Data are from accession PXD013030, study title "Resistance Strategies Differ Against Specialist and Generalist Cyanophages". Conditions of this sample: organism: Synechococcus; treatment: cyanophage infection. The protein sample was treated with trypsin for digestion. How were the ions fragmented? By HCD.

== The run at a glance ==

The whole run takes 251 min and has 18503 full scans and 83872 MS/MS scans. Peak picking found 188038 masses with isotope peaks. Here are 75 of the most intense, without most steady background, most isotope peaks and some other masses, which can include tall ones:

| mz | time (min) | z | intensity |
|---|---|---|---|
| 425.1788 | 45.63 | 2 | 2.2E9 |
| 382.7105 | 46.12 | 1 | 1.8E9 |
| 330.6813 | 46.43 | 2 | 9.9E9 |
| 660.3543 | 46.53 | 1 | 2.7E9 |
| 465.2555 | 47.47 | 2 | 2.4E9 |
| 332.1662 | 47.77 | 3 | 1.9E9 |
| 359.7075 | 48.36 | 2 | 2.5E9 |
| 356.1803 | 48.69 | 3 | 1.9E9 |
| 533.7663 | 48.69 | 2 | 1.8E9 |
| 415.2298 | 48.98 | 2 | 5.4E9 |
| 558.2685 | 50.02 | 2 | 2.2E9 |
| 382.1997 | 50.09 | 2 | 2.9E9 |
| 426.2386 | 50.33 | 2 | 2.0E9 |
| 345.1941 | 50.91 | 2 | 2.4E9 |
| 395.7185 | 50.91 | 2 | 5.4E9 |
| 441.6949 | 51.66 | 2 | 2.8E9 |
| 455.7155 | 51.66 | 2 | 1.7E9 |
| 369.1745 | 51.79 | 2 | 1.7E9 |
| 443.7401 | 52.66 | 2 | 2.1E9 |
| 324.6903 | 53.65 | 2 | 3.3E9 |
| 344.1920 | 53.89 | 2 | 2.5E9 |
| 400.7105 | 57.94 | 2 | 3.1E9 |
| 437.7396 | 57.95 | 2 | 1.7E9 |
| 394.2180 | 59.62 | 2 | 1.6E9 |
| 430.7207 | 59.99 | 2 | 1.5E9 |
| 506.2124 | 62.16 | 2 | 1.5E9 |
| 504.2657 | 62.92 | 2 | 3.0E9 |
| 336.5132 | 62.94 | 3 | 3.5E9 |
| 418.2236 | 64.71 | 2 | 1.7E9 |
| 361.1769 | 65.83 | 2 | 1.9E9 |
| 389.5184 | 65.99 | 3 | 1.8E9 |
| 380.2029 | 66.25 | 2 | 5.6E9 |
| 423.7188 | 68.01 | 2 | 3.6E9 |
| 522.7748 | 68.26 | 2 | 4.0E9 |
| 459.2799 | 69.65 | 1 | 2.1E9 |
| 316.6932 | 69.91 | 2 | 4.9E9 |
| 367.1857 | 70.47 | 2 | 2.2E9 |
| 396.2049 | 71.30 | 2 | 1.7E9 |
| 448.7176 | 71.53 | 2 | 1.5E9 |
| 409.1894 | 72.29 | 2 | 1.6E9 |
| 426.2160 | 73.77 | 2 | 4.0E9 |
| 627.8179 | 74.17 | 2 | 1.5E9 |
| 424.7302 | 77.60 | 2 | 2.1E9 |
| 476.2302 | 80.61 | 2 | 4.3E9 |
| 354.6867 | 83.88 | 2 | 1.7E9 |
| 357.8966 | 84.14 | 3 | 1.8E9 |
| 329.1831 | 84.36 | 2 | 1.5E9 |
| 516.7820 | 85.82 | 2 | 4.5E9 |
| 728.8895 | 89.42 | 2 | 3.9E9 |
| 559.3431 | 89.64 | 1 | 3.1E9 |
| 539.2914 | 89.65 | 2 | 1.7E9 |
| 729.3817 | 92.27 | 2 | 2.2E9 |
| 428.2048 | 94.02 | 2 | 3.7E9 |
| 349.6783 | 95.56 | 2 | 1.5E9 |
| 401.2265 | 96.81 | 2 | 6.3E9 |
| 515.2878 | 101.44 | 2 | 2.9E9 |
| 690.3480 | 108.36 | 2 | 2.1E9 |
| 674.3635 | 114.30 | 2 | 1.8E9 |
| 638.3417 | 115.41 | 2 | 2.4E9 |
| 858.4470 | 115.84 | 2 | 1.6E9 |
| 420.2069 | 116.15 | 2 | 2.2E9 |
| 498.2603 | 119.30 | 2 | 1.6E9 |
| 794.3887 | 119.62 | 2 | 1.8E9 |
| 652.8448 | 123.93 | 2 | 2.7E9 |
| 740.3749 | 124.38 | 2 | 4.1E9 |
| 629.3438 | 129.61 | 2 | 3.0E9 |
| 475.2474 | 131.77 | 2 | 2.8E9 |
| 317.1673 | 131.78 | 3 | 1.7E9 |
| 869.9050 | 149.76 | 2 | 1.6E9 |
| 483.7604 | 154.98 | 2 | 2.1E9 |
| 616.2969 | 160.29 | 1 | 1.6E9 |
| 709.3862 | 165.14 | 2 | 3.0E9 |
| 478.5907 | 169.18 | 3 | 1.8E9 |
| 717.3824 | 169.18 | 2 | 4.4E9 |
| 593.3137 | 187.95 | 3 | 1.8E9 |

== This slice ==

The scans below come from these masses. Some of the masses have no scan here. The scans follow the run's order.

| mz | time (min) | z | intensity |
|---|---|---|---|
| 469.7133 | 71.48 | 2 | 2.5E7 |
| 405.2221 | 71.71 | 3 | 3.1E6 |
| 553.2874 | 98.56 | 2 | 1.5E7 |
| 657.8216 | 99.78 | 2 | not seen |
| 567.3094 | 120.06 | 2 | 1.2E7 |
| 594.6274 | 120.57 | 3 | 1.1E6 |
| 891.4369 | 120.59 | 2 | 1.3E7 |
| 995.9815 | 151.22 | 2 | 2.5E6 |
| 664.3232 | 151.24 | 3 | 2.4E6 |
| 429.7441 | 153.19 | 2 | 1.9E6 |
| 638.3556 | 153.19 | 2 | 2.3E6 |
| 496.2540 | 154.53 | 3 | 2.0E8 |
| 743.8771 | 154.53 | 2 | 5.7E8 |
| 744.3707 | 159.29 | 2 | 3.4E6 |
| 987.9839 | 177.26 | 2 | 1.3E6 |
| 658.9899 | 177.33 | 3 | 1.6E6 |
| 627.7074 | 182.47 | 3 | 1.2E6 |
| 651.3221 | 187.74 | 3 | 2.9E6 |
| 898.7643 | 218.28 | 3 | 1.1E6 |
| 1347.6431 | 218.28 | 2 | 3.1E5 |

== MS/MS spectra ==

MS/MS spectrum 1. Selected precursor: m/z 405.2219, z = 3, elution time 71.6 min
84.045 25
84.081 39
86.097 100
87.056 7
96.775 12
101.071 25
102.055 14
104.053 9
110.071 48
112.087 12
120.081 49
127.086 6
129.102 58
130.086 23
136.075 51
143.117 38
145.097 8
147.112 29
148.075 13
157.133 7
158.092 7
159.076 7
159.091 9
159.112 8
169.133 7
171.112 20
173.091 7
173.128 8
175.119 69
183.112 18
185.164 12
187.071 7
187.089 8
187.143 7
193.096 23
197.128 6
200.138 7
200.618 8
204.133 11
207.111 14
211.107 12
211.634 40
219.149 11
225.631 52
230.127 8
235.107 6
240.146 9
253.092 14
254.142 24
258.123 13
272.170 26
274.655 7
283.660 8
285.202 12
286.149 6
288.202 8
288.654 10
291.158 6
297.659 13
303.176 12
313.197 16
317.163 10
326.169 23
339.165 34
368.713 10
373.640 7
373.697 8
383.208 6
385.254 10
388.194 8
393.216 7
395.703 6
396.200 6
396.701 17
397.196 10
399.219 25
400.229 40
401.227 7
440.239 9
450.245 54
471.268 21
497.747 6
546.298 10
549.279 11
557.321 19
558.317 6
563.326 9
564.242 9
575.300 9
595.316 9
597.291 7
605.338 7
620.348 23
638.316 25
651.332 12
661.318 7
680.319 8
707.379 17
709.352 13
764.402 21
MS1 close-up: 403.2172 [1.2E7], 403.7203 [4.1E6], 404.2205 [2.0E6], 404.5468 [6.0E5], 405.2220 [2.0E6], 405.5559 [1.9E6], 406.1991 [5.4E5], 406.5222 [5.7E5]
Best candidate: [Carbamidomethyl]-RVHGSGLFQR
Confidence: 0.65
Identified fragments:
86.10: imm L/I
175.12: y1
450.25: y3
225.63: b3^2+
120.08: imm F
110.07: imm H
101.07: imm Q
84.05: imm Q-17
399.22: precursor-18^3+
254.14: b4^2+
620.35: y5
326.17: b6^2+
764.40: b7
707.38: y6
313.20: b2
297.66: b5^2+
303.18: y2
651.33: b6
285.20: a2
112.09: imm R-17
546.30: y4-17
317.16: b6-18^2+
288.65: b5-18^2+
563.33: y4
373.70: y7-18^2+
158.09: y1-17
286.15: y2-17

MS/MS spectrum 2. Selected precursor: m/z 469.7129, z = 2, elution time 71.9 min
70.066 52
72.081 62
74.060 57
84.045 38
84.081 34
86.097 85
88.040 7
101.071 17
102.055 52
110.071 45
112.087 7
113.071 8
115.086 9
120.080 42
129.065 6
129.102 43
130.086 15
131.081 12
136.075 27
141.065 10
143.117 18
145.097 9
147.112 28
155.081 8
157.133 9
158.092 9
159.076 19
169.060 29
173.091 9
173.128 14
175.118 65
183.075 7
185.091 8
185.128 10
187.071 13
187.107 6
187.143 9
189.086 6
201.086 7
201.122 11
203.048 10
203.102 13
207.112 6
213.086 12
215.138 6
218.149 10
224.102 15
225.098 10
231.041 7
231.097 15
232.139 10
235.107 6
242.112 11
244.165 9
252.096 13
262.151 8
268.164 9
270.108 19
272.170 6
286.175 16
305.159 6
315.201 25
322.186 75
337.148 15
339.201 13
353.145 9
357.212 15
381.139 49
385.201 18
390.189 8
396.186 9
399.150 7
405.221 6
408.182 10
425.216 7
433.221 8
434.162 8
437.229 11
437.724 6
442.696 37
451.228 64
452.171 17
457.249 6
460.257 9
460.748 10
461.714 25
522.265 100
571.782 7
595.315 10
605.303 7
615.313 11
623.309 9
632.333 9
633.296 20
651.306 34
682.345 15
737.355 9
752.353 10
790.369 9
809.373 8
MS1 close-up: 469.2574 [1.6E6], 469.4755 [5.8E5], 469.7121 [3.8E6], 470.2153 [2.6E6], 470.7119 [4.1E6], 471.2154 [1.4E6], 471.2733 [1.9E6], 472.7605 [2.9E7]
Best candidate: EGTEAEFR
Confidence: 0.99
Identified fragments:
522.27: y4
322.19: y2
175.12: y1
451.23: y3
74.06: imm T
102.06: a1
120.08: imm F
84.05: imm E-18
651.31: y5
169.06: b2-18
633.30: y5-18
159.08: a2
270.11: b3-18
187.07: b2
752.35: y6
396.19: y7-18^2+
158.09: y1-17
809.37: y7
433.22: y3-18
399.15: b4-18
112.09: imm R-17
305.16: y2-17

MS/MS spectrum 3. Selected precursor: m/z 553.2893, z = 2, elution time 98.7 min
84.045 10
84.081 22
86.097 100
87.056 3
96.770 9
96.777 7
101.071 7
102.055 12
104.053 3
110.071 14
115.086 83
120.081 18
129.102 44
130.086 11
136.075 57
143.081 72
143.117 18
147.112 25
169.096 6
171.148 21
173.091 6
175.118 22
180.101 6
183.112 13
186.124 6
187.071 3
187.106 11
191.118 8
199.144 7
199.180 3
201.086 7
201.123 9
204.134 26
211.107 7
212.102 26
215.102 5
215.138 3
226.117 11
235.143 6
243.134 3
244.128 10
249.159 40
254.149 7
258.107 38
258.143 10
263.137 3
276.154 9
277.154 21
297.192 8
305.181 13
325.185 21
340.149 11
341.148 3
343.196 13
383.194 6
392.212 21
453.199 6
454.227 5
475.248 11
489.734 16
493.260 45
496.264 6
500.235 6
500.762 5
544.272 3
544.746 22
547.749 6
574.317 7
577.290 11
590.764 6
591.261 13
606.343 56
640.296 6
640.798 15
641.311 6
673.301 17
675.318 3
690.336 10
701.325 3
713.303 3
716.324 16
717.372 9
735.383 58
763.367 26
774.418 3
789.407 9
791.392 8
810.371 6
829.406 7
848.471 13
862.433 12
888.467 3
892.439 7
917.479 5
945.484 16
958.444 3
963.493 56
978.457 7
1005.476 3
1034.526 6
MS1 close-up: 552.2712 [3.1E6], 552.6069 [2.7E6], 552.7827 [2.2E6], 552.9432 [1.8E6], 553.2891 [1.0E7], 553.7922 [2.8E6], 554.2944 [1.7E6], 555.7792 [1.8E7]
Best candidate: AAS[Formyl]LEITSTGK
Confidence: 0.90
Identified fragments:
86.10: imm L/I
115.09: a2
143.08: b2
735.38: y7
963.49: y9
606.34: y6
493.26: y5
129.10: y1-18
258.11: b3
204.13: y2
147.11: y1
84.08: imm K-17
392.21: y4
945.48: y9-18
848.47: y8
305.18: y3
102.06: imm E
475.25: y5-18
130.09: y1-17
187.11: y2-17
84.05: imm E-18
717.37: y7-18
186.12: y2-18
500.24: b5
1034.53: y10
243.13: internal LE
187.07: internal AS[Formyl]
215.14: internal IT

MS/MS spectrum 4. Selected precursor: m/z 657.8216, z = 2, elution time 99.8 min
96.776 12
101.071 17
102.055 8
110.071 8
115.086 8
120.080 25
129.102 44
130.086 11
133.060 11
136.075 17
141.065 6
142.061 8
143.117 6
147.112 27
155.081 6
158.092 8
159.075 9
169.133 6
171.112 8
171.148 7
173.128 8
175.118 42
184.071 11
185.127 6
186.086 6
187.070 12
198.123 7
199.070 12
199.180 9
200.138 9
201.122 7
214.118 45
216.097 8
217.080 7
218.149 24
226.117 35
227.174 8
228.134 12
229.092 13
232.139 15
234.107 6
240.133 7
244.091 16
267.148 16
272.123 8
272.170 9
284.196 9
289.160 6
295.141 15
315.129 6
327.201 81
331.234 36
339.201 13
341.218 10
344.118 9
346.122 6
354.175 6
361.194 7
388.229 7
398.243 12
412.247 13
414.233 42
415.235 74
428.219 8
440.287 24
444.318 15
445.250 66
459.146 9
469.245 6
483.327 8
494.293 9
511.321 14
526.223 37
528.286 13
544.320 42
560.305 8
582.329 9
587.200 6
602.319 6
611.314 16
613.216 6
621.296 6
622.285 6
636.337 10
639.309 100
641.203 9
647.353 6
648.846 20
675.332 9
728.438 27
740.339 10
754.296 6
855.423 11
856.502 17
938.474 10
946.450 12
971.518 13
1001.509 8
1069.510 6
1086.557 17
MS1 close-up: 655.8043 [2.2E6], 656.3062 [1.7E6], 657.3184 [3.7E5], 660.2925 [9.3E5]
Best candidate: [Carbamidomethyl]-GNDDQALVGGVGR
Confidence: 0.70
Identified fragments:
327.20: internal LVGG
445.25: y5
214.12: internal VGG
544.32: y6
175.12: y1
728.44: y8
856.50: y9
1086.56: y11
101.07: imm Q
232.14: y2
971.52: y10
229.09: b2
341.22: internal ALVG
641.20: b6-17
459.15: b4
284.20: internal ALV
344.12: b3
428.22: y5-17
158.09: y1-17
388.23: y4
754.30: b7-17
315.13: internal DQA
1069.51: y11-17
587.20: b5

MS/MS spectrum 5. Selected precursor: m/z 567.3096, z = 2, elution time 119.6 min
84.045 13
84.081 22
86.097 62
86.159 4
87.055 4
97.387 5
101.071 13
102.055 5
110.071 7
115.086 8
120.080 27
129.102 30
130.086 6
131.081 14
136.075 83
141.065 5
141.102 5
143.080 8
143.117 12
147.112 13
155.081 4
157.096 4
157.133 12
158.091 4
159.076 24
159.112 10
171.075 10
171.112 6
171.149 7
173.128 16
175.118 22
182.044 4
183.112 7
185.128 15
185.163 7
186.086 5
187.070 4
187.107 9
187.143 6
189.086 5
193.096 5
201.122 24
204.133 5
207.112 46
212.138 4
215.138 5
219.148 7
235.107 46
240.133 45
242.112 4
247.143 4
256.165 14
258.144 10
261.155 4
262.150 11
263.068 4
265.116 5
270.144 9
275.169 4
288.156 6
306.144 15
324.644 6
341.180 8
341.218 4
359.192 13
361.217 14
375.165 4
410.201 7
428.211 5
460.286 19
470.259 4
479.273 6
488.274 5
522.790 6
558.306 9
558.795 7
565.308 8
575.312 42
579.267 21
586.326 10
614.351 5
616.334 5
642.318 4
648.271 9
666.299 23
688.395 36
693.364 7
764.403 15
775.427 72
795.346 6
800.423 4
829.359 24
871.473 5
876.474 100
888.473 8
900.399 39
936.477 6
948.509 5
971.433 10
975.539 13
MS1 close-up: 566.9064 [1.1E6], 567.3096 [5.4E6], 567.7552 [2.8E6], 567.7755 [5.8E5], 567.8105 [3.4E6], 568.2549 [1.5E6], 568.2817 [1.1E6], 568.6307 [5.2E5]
Best candidate: ASVTSLDVVSR
Confidence: 0.99
Identified fragments:
876.47: y8
775.43: y7
86.10: imm L/I
240.13: b3-18
575.31: y5
688.40: y6
159.08: b2
175.12: y1
460.29: y4
131.08: a2
361.22: y3
975.54: y9
359.19: b4
262.15: y2
258.14: b3
558.31: precursor-18^2+
341.18: b4-18
558.80: precursor-17^2+
479.27: y9-18^2+
522.79: y10-18^2+
288.16: y5^2+
488.27: y9^2+
428.21: b5-18
141.07: b2-18
158.09: y1-17
Probably co-isolated: YAAYSPC[Carbamidomethyl]FR (2+), giving b2 235.11, b3 306.14, y4 579.27, y5 666.30, y6 829.36, y7 900.40, y8 971.43

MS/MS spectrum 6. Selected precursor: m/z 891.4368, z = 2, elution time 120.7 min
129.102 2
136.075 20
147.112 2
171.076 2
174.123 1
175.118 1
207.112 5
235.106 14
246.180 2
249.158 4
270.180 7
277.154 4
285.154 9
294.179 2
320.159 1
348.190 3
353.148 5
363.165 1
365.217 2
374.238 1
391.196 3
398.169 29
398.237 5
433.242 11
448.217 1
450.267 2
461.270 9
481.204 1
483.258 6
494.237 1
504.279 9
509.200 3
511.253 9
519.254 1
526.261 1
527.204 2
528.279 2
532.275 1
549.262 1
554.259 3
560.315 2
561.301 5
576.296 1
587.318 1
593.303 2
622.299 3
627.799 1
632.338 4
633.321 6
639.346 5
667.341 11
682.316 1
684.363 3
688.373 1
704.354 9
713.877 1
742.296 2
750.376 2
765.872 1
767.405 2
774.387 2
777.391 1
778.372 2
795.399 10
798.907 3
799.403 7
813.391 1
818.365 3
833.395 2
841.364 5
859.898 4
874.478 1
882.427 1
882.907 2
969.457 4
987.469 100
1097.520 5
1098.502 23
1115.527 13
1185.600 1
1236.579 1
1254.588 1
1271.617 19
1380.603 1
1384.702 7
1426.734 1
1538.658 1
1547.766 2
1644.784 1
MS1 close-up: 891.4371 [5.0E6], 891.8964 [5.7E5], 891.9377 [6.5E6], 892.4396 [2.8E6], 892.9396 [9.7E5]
Best candidate: YAYLK[Formyl]QPGEAGDSQVK
Confidence: 0.90
Identified fragments:
987.47: y10
398.17: b3
1098.50: y11-17
136.08: imm Y
1271.62: y12
235.11: b2
1115.53: y11
433.24: internal YLK[Formyl]
667.34: b5
795.40: b6
704.35: y7
285.15: internal K[Formyl]Q
511.25: b4
504.28: internal AYLK[Formyl]
461.27: y4
270.18: internal LK[Formyl]
1384.70: y13
633.32: y6
483.26: a4
1097.52: y11-18
561.30: internal YLK[Formyl]Q
398.24: internal LK[Formyl]Q
639.35: a5
207.11: a2
249.16: internal YL-28
969.46: y10-18
277.15: internal YL
348.19: internal AYL
147.11: y1
833.40: y8
774.39: y14^2+
1547.77: y14
246.18: y2
527.20: internal PGEAGD
767.41: a6
778.37: b6-17
129.10: y1-18
549.26: y11-18^2+
882.43: precursor-18^2+
576.30: y5
627.80: y12-17^2+
1254.59: y12-17
494.24: y10^2+
765.87: y14-17^2+
374.24: y3
777.39: b6-18

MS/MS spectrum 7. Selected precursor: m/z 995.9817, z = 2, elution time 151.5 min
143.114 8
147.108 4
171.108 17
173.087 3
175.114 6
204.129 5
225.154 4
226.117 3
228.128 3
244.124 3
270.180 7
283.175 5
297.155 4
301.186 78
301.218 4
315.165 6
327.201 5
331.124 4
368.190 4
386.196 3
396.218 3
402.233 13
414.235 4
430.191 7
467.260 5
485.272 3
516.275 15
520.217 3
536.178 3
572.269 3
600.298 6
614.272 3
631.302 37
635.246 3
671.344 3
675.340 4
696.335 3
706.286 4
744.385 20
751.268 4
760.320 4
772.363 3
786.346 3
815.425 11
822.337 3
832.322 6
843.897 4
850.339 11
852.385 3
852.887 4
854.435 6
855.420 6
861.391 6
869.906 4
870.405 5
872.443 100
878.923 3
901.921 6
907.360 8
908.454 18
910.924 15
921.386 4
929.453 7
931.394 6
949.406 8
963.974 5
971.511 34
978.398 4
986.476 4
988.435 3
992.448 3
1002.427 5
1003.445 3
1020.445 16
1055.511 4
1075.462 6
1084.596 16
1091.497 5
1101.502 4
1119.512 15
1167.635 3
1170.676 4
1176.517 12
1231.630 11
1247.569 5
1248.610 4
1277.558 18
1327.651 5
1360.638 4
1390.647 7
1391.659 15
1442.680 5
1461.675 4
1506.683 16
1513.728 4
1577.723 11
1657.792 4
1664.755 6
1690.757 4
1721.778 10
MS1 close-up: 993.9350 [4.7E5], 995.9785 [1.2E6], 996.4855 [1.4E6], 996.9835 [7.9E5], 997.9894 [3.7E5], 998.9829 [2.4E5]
Best candidate: AVVGSADC[Carbamidomethyl]M[Oxidation]LVGAIDNTPGK
Confidence: 0.99
Identified fragments:
872.44: y9
301.19: y3
631.30: y6
971.51: y10
744.39: y7
1020.45: b10
1084.60: y11
1506.68: y14
1119.51: b11
516.28: y5
1391.66: y13
910.92: y18^2+
402.23: y4
815.43: y8
1577.72: y15
1231.63: y12
1721.78: y17
907.36: b9
270.18: b3
861.39: y17^2+
855.42: y9-17
600.30: b7
854.44: y9-18
1664.76: y16
315.17: internal VGSA
901.92: y18-18^2+
327.20: b4
467.26: b6-18
1247.57: b13
1442.68: y14-64
1002.43: b10-18
963.97: precursor-64^2+
283.18: y3-18
331.12: internal DNT
414.24: b5
1101.50: b11-18
1690.76: b17
1055.51: b11-64
760.32: b8
852.89: y17-18^2+ iso1
1513.73: y15-64
696.34: y13^2+
485.27: b6
1167.64: y12-64
992.45: a10
396.22: b5-18
852.39: y17-18^2+
614.27: y6-17
878.92: y18-64^2+
536.18: internal DC[Carbamidomethyl]M[Oxidation]L

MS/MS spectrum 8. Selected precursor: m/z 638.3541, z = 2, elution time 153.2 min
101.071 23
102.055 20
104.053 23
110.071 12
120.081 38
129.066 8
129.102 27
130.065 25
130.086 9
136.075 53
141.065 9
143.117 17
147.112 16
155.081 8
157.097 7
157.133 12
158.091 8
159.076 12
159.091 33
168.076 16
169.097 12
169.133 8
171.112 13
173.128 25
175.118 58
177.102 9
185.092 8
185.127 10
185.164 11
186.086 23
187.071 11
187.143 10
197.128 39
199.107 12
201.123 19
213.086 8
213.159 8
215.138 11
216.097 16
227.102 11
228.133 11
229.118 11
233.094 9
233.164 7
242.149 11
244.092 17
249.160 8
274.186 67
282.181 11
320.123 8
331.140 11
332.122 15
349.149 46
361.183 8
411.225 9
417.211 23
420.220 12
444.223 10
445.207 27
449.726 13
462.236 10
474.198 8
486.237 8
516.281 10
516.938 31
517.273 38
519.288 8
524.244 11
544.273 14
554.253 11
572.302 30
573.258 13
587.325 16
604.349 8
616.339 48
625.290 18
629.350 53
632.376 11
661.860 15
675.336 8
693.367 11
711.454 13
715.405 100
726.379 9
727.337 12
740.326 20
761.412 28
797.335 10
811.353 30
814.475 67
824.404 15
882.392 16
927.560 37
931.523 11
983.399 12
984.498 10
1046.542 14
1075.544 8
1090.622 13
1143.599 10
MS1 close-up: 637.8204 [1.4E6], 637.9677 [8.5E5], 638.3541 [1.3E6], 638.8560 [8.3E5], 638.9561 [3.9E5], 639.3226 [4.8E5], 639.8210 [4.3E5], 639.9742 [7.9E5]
Best candidate: QGYLVVVQDVR
Confidence: 0.99
Identified fragments:
715.41: y6
274.19: y2
814.48: y7
175.12: y1
136.08: imm Y
629.35: precursor-18^2+
616.34: y5
349.15: b3
517.27: y4
927.56: y8
445.21: b4-17
101.07: a1
186.09: b2
244.09: internal QD
216.10: internal QD-28
168.08: b2-18
332.12: b3-17
544.27: b5-17
1090.62: y9
228.13: internal VQ
331.14: b3-18
185.16: internal LV-28
444.22: b4-18
462.24: b4
213.16: internal LV
158.09: a2
Probably co-isolated: MPDGIELVASSR (2+), giving y4 420.22, y5 519.29, y7 761.41, y9 931.52, y10 1046.54, y11 1143.60

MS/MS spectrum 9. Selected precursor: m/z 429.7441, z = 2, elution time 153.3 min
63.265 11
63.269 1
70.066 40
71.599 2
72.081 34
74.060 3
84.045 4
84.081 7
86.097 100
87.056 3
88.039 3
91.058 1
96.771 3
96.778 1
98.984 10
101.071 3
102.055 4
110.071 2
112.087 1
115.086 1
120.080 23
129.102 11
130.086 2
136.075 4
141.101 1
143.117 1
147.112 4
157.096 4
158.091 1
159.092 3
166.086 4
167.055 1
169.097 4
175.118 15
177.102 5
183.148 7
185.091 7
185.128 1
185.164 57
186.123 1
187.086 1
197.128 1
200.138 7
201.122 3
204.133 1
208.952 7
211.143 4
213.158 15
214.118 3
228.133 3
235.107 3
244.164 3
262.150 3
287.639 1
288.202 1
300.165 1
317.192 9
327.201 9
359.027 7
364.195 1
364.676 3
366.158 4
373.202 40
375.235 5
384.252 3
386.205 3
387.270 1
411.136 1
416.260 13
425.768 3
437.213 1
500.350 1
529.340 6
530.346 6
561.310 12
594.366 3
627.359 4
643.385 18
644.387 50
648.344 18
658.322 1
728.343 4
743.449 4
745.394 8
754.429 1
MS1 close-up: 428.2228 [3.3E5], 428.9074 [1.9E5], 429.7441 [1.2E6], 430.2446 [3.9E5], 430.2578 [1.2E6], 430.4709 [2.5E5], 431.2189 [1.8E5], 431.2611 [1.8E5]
Best candidate: LPSWLSR
Confidence: 0.99
Identified fragments:
86.10: imm L/I
70.07: imm P
373.20: y6^2+
648.34: y5
175.12: y1
561.31: y4
745.39: y6
183.15: a2
375.24: y3
211.14: b2
159.09: imm W
262.15: y2
364.20: y6-18^2+
158.09: y1-17
112.09: imm R-17

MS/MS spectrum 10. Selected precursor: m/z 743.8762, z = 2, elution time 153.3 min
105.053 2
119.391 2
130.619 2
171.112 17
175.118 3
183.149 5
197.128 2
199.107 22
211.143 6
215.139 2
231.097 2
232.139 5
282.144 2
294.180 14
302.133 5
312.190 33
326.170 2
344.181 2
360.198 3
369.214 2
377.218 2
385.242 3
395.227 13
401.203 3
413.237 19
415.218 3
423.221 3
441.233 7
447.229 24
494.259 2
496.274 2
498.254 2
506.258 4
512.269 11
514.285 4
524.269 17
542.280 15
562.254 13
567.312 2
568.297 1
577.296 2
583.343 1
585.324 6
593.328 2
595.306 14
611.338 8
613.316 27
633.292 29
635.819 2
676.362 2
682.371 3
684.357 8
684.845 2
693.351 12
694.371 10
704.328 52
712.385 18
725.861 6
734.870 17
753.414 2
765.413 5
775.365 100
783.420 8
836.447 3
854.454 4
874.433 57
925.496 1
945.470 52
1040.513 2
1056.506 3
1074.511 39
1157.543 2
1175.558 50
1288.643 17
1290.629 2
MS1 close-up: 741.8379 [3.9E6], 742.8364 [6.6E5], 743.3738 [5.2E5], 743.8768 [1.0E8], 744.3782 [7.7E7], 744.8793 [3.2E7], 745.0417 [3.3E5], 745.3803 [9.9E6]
Best candidate: TPLTEAVAAADSQGR
Confidence: 0.99
Identified fragments:
775.37: y8
874.43: y9
945.47: y10
704.33: y7
1175.56: y12
1074.51: y11
312.19: b3
633.29: y6
613.32: b6
447.23: y4
199.11: b2
413.24: b4
712.39: b7
1288.64: y13
171.11: a2
524.27: b5-18
734.87: precursor-18^2+
542.28: b5
294.18: b3-18
595.31: b6-18
562.25: y5
395.23: b4-18
693.35: y14^2+
512.27: internal PLTEA
694.37: b7-18
783.42: b8
611.34: internal PLTEAV
441.23: internal PLTE
585.32: a6
211.14: internal PL
302.13: internal TEA
183.15: internal PL-28
765.41: b8-18
232.14: y2
514.29: a5
854.45: b9
415.22: internal LTEA
175.12: y1
401.20: internal TEAV
360.20: y3
1056.51: y11-18
385.24: a4
836.45: b9-18
1040.51: b11
215.14: internal LT
635.82: y13-18^2+
326.17: internal LTE-18
197.13: internal LT-18
1157.54: y12-18
231.10: internal TE
344.18: internal LTE
925.50: b10

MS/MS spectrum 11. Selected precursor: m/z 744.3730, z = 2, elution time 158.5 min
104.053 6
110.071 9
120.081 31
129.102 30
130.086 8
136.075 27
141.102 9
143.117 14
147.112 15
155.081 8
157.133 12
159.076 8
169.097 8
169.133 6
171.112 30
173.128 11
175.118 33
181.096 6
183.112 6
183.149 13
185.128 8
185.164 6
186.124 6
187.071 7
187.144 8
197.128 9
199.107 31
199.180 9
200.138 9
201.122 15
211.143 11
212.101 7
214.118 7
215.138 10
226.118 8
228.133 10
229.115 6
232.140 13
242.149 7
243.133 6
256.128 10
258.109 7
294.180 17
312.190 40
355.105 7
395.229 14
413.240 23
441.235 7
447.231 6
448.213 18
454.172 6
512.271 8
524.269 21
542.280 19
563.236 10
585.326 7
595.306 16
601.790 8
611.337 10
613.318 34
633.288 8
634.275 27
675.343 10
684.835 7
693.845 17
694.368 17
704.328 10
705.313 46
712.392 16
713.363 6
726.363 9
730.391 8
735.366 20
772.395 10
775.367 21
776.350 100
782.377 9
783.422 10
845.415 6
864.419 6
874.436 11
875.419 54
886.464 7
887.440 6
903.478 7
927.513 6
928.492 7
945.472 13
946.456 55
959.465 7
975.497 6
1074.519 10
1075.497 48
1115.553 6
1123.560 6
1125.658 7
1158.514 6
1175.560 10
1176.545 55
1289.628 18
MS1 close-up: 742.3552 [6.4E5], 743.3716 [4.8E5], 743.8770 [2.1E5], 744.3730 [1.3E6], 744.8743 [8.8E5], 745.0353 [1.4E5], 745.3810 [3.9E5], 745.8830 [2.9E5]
Against scan 10, this peptide measures about 0.99 Da heavier. Shared peaks include that scan's b3, b4, b5, b6, b7, b8, y1 and y2. Moved by the same mass: that scan's y4 to 448.21, y5 to 563.24, y6 to 634.28, y7 to 705.31, y8 to 776.35.
Best candidate: TPLTEAVAAADSQ[Deamidated]GR
Confidence: 0.90
Identified fragments:
776.35: y8
1176.55: y12
946.46: y10
875.42: y9
1075.50: y11
705.31: y7
312.19: b3
613.32: b6
175.12: y1
199.11: b2
171.11: a2
634.28: y6
413.24: b4
524.27: b5-18
735.37: precursor-18^2+
542.28: b5
448.21: y4
1289.63: y13
294.18: b3-18
693.85: y14^2+
694.37: b7-18
595.31: b6-18
712.39: b7
395.23: b4-18
183.15: internal PL-28
232.14: y2
211.14: internal PL
563.24: y5
215.14: internal LT
611.34: internal PLTEAV
783.42: b8
197.13: internal LT-18
512.27: internal PLTEA
187.14: internal LT-28
159.08: internal AD-28
585.33: a6
214.12: internal AAA
187.07: internal AD
242.15: internal AVA
684.84: y14-18^2+
258.11: internal AAD
441.24: internal PLTE
181.10: b2-18

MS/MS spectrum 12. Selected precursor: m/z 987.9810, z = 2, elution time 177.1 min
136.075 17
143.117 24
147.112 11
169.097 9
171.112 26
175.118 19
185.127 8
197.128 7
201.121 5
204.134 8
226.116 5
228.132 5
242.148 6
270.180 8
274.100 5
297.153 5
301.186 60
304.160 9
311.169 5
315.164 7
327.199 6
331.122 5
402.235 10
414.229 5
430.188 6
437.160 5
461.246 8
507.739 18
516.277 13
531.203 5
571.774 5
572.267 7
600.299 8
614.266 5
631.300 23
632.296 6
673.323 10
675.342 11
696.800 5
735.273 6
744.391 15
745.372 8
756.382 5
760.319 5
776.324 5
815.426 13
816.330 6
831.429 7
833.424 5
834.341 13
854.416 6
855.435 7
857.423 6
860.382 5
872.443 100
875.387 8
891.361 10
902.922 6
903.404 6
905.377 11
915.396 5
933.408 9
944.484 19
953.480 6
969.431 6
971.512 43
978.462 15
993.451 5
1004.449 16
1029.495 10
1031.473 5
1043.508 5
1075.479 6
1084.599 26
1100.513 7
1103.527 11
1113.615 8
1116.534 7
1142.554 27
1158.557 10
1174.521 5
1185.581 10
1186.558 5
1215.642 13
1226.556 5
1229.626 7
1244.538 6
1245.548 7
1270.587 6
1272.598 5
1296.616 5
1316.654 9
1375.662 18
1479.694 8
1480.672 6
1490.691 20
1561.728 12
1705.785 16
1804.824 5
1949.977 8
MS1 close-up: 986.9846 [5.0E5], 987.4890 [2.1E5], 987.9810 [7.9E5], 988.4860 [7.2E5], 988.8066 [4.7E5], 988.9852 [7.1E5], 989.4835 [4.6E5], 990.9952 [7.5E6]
Against scan 7, the neutral mass is about 16.00 Da lighter. Shared peaks include scan 7's y4, y5, y6, y7, y8, y9, y10 and y11. Moved by the same mass: scan 7's b9 to 891.36, b10 to 1004.45, b11 to 1103.53, y12 to 1215.64, y13 to 1375.66.
Best candidate: AVVGSADC[Carbamidomethyl]MLVGAIDNTPGK
Confidence: 0.99
Identified fragments:
872.44: y9
301.19: y3
971.51: y10
1084.60: y11
171.11: b2
143.12: a2
631.30: y6
1490.69: y14
1375.66: y13
1705.79: y17
1004.45: b10
744.39: y7
815.43: y8
516.28: y5
1215.64: y12
1561.73: y15
147.11: y1
1103.53: b11
891.36: b9
402.24: y4
600.30: b7
185.13: internal AI
270.18: b3
204.13: y2
315.16: internal VGSA
242.15: internal GAI
902.92: y18^2+
327.20: b4
760.32: b8
274.10: internal SAD
1804.82: y18
331.12: internal DNT
414.23: b5
228.13: internal VGA

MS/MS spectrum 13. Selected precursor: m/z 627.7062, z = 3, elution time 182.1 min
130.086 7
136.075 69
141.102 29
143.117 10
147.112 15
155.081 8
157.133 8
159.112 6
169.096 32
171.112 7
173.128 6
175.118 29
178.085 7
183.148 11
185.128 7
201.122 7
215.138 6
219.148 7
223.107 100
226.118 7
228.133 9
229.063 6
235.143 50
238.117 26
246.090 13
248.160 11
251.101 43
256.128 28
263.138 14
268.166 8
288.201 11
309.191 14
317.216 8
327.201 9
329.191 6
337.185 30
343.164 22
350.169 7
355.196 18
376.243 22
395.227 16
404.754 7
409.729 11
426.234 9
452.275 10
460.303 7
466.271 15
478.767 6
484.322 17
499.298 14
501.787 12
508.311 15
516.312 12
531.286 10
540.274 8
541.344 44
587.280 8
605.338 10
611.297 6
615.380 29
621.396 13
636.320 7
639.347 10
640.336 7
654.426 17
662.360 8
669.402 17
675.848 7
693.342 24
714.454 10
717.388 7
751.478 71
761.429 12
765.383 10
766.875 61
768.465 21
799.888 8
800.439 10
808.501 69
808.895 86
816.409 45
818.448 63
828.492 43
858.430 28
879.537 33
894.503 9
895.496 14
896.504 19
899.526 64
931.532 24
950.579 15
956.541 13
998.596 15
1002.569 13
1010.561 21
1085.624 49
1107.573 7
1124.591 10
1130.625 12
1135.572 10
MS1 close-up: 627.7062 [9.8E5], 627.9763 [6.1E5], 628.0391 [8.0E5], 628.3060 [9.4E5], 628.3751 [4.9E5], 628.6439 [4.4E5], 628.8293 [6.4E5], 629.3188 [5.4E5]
Best candidate: ASHPVIGVGLAAGPLGPVIR
Confidence: 0.99
Identified fragments:
751.48: y7
808.50: y8
818.45: b9
541.34: y5
879.54: y9
175.12: y1
931.53: b10
376.24: y7^2+
484.32: y4
654.43: y6
950.58: y10
466.27: b10^2+
1002.57: b11
1130.63: b13
761.43: b8
501.79: b11^2+
288.20: y2
409.73: b9^2+
605.34: b6
800.44: b9-18
327.20: internal IGVG
662.36: b7
268.17: internal GPL
404.75: y8^2+
226.12: internal AGP

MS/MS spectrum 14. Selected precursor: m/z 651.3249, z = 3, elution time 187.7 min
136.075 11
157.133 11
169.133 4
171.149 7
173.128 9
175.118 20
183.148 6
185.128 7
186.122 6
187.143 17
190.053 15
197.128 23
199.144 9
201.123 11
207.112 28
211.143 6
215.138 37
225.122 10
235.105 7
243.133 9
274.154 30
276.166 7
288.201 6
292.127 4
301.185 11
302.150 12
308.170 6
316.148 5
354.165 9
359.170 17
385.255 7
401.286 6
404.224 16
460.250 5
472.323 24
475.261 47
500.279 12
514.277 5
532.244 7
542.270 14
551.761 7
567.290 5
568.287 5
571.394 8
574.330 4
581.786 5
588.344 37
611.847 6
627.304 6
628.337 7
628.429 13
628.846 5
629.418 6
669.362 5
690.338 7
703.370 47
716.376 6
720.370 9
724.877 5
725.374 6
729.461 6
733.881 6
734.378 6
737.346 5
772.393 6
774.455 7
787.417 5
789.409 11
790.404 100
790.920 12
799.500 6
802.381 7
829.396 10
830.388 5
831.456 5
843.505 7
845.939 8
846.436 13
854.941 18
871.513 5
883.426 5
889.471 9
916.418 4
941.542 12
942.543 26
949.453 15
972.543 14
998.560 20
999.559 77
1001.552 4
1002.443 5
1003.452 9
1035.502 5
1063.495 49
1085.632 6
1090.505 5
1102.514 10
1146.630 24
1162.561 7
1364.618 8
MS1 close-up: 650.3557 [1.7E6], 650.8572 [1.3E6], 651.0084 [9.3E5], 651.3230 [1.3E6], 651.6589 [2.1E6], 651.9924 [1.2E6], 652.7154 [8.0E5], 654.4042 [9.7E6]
Best candidate: SFGLHPYFNVSDLAQTR
Confidence: 0.99
Identified fragments:
790.40: y7
1063.50: b9
475.26: y4
703.37: y6
588.34: y5
207.11: a2
175.12: y1
404.22: y3
949.45: b8
542.27: b5
136.08: imm Y
889.47: y8
1364.62: b12
235.11: b2
1162.56: b10
802.38: b7
276.17: y2
308.17: internal GLH
772.39: y7-18
514.28: a5
830.39: b15-17^2+
581.79: b10^2+
316.15: internal SDL
1035.50: a9
292.13: b3

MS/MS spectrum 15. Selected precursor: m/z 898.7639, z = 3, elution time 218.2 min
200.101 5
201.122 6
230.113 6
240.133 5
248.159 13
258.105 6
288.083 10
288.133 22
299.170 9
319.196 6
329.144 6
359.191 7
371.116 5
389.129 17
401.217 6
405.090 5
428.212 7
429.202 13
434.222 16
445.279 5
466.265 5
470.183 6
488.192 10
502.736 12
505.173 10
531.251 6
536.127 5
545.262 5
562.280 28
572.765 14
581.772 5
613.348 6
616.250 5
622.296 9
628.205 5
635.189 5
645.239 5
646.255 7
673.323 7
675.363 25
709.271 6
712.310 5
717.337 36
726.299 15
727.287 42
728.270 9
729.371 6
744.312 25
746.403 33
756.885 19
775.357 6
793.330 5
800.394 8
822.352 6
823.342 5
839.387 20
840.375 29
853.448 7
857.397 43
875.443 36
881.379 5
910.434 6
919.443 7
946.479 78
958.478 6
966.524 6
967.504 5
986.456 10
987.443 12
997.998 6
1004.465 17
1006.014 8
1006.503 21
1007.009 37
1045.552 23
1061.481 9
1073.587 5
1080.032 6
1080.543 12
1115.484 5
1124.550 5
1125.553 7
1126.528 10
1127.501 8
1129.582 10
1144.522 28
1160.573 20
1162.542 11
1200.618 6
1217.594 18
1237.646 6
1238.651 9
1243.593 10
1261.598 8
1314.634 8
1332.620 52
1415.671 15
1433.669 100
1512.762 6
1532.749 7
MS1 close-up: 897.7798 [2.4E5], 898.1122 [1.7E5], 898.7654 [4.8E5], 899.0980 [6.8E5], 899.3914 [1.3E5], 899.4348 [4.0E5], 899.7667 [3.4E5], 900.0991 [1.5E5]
Best candidate: QTGEDNVLFGTVTN[Deamidated]GDVAEAIQDATK
Confidence: 0.99
Identified fragments:
1433.67: y14
946.48: y9
1332.62: y13
857.40: b8
727.29: b7-17
717.34: y14^2+
875.44: y8
746.40: y7
840.38: b8-17
562.28: y5
1144.52: b11-18
744.31: b7
675.36: y6
1045.55: y10
839.39: b8-18
1160.57: y11
1217.59: y12
389.13: internal TN[Deamidated]GD
1004.47: b9
434.22: y4
1415.67: y14-18
726.30: b7-18
248.16: y2
987.44: b9-17
1162.54: b11
1243.59: b12-18
986.46: b9-18
288.08: internal N[Deamidated]GD
1061.48: b10
1261.60: b12
919.44: y18^2+
428.21: internal AIQD
1532.75: y15
359.19: internal GTVT
201.12: internal TV
910.43: y18-18^2+
319.20: y3
329.14: internal DNV
729.37: y7-17
230.11: b2
645.24: b6

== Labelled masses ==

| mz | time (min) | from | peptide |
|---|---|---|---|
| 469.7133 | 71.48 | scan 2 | EGTEAEFR |
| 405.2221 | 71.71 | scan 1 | [Carbamidomethyl]-RVHGSGLFQR (uncertain) |
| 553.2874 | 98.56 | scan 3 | AAS[Formyl]LEITSTGK |
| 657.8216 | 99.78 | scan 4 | [Carbamidomethyl]-GNDDQALVGGVGR (uncertain) |
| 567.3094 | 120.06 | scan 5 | ASVTSLDVVSR |
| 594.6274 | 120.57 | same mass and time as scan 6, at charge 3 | YAYLK[Formyl]QPGEAGDSQVK |
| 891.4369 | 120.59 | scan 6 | YAYLK[Formyl]QPGEAGDSQVK |
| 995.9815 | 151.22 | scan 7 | AVVGSADC[Carbamidomethyl]M[Oxidation]LVGAIDNTPGK |
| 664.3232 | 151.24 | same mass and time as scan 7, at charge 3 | AVVGSADC[Carbamidomethyl]M[Oxidation]LVGAIDNTPGK |
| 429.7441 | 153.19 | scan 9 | LPSWLSR |
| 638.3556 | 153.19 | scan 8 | QGYLVVVQDVR |
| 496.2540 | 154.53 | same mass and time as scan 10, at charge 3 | TPLTEAVAAADSQGR |
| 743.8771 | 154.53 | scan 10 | TPLTEAVAAADSQGR |
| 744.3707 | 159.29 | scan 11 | TPLTEAVAAADSQ[Deamidated]GR |
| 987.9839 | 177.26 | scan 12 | AVVGSADC[Carbamidomethyl]MLVGAIDNTPGK |
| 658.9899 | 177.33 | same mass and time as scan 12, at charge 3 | AVVGSADC[Carbamidomethyl]MLVGAIDNTPGK |
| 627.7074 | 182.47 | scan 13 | ASHPVIGVGLAAGPLGPVIR |
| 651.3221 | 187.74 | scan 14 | SFGLHPYFNVSDLAQTR |
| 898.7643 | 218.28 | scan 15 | QTGEDNVLFGTVTN[Deamidated]GDVAEAIQDATK |
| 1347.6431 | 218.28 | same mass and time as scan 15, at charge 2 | QTGEDNVLFGTVTN[Deamidated]GDVAEAIQDATK |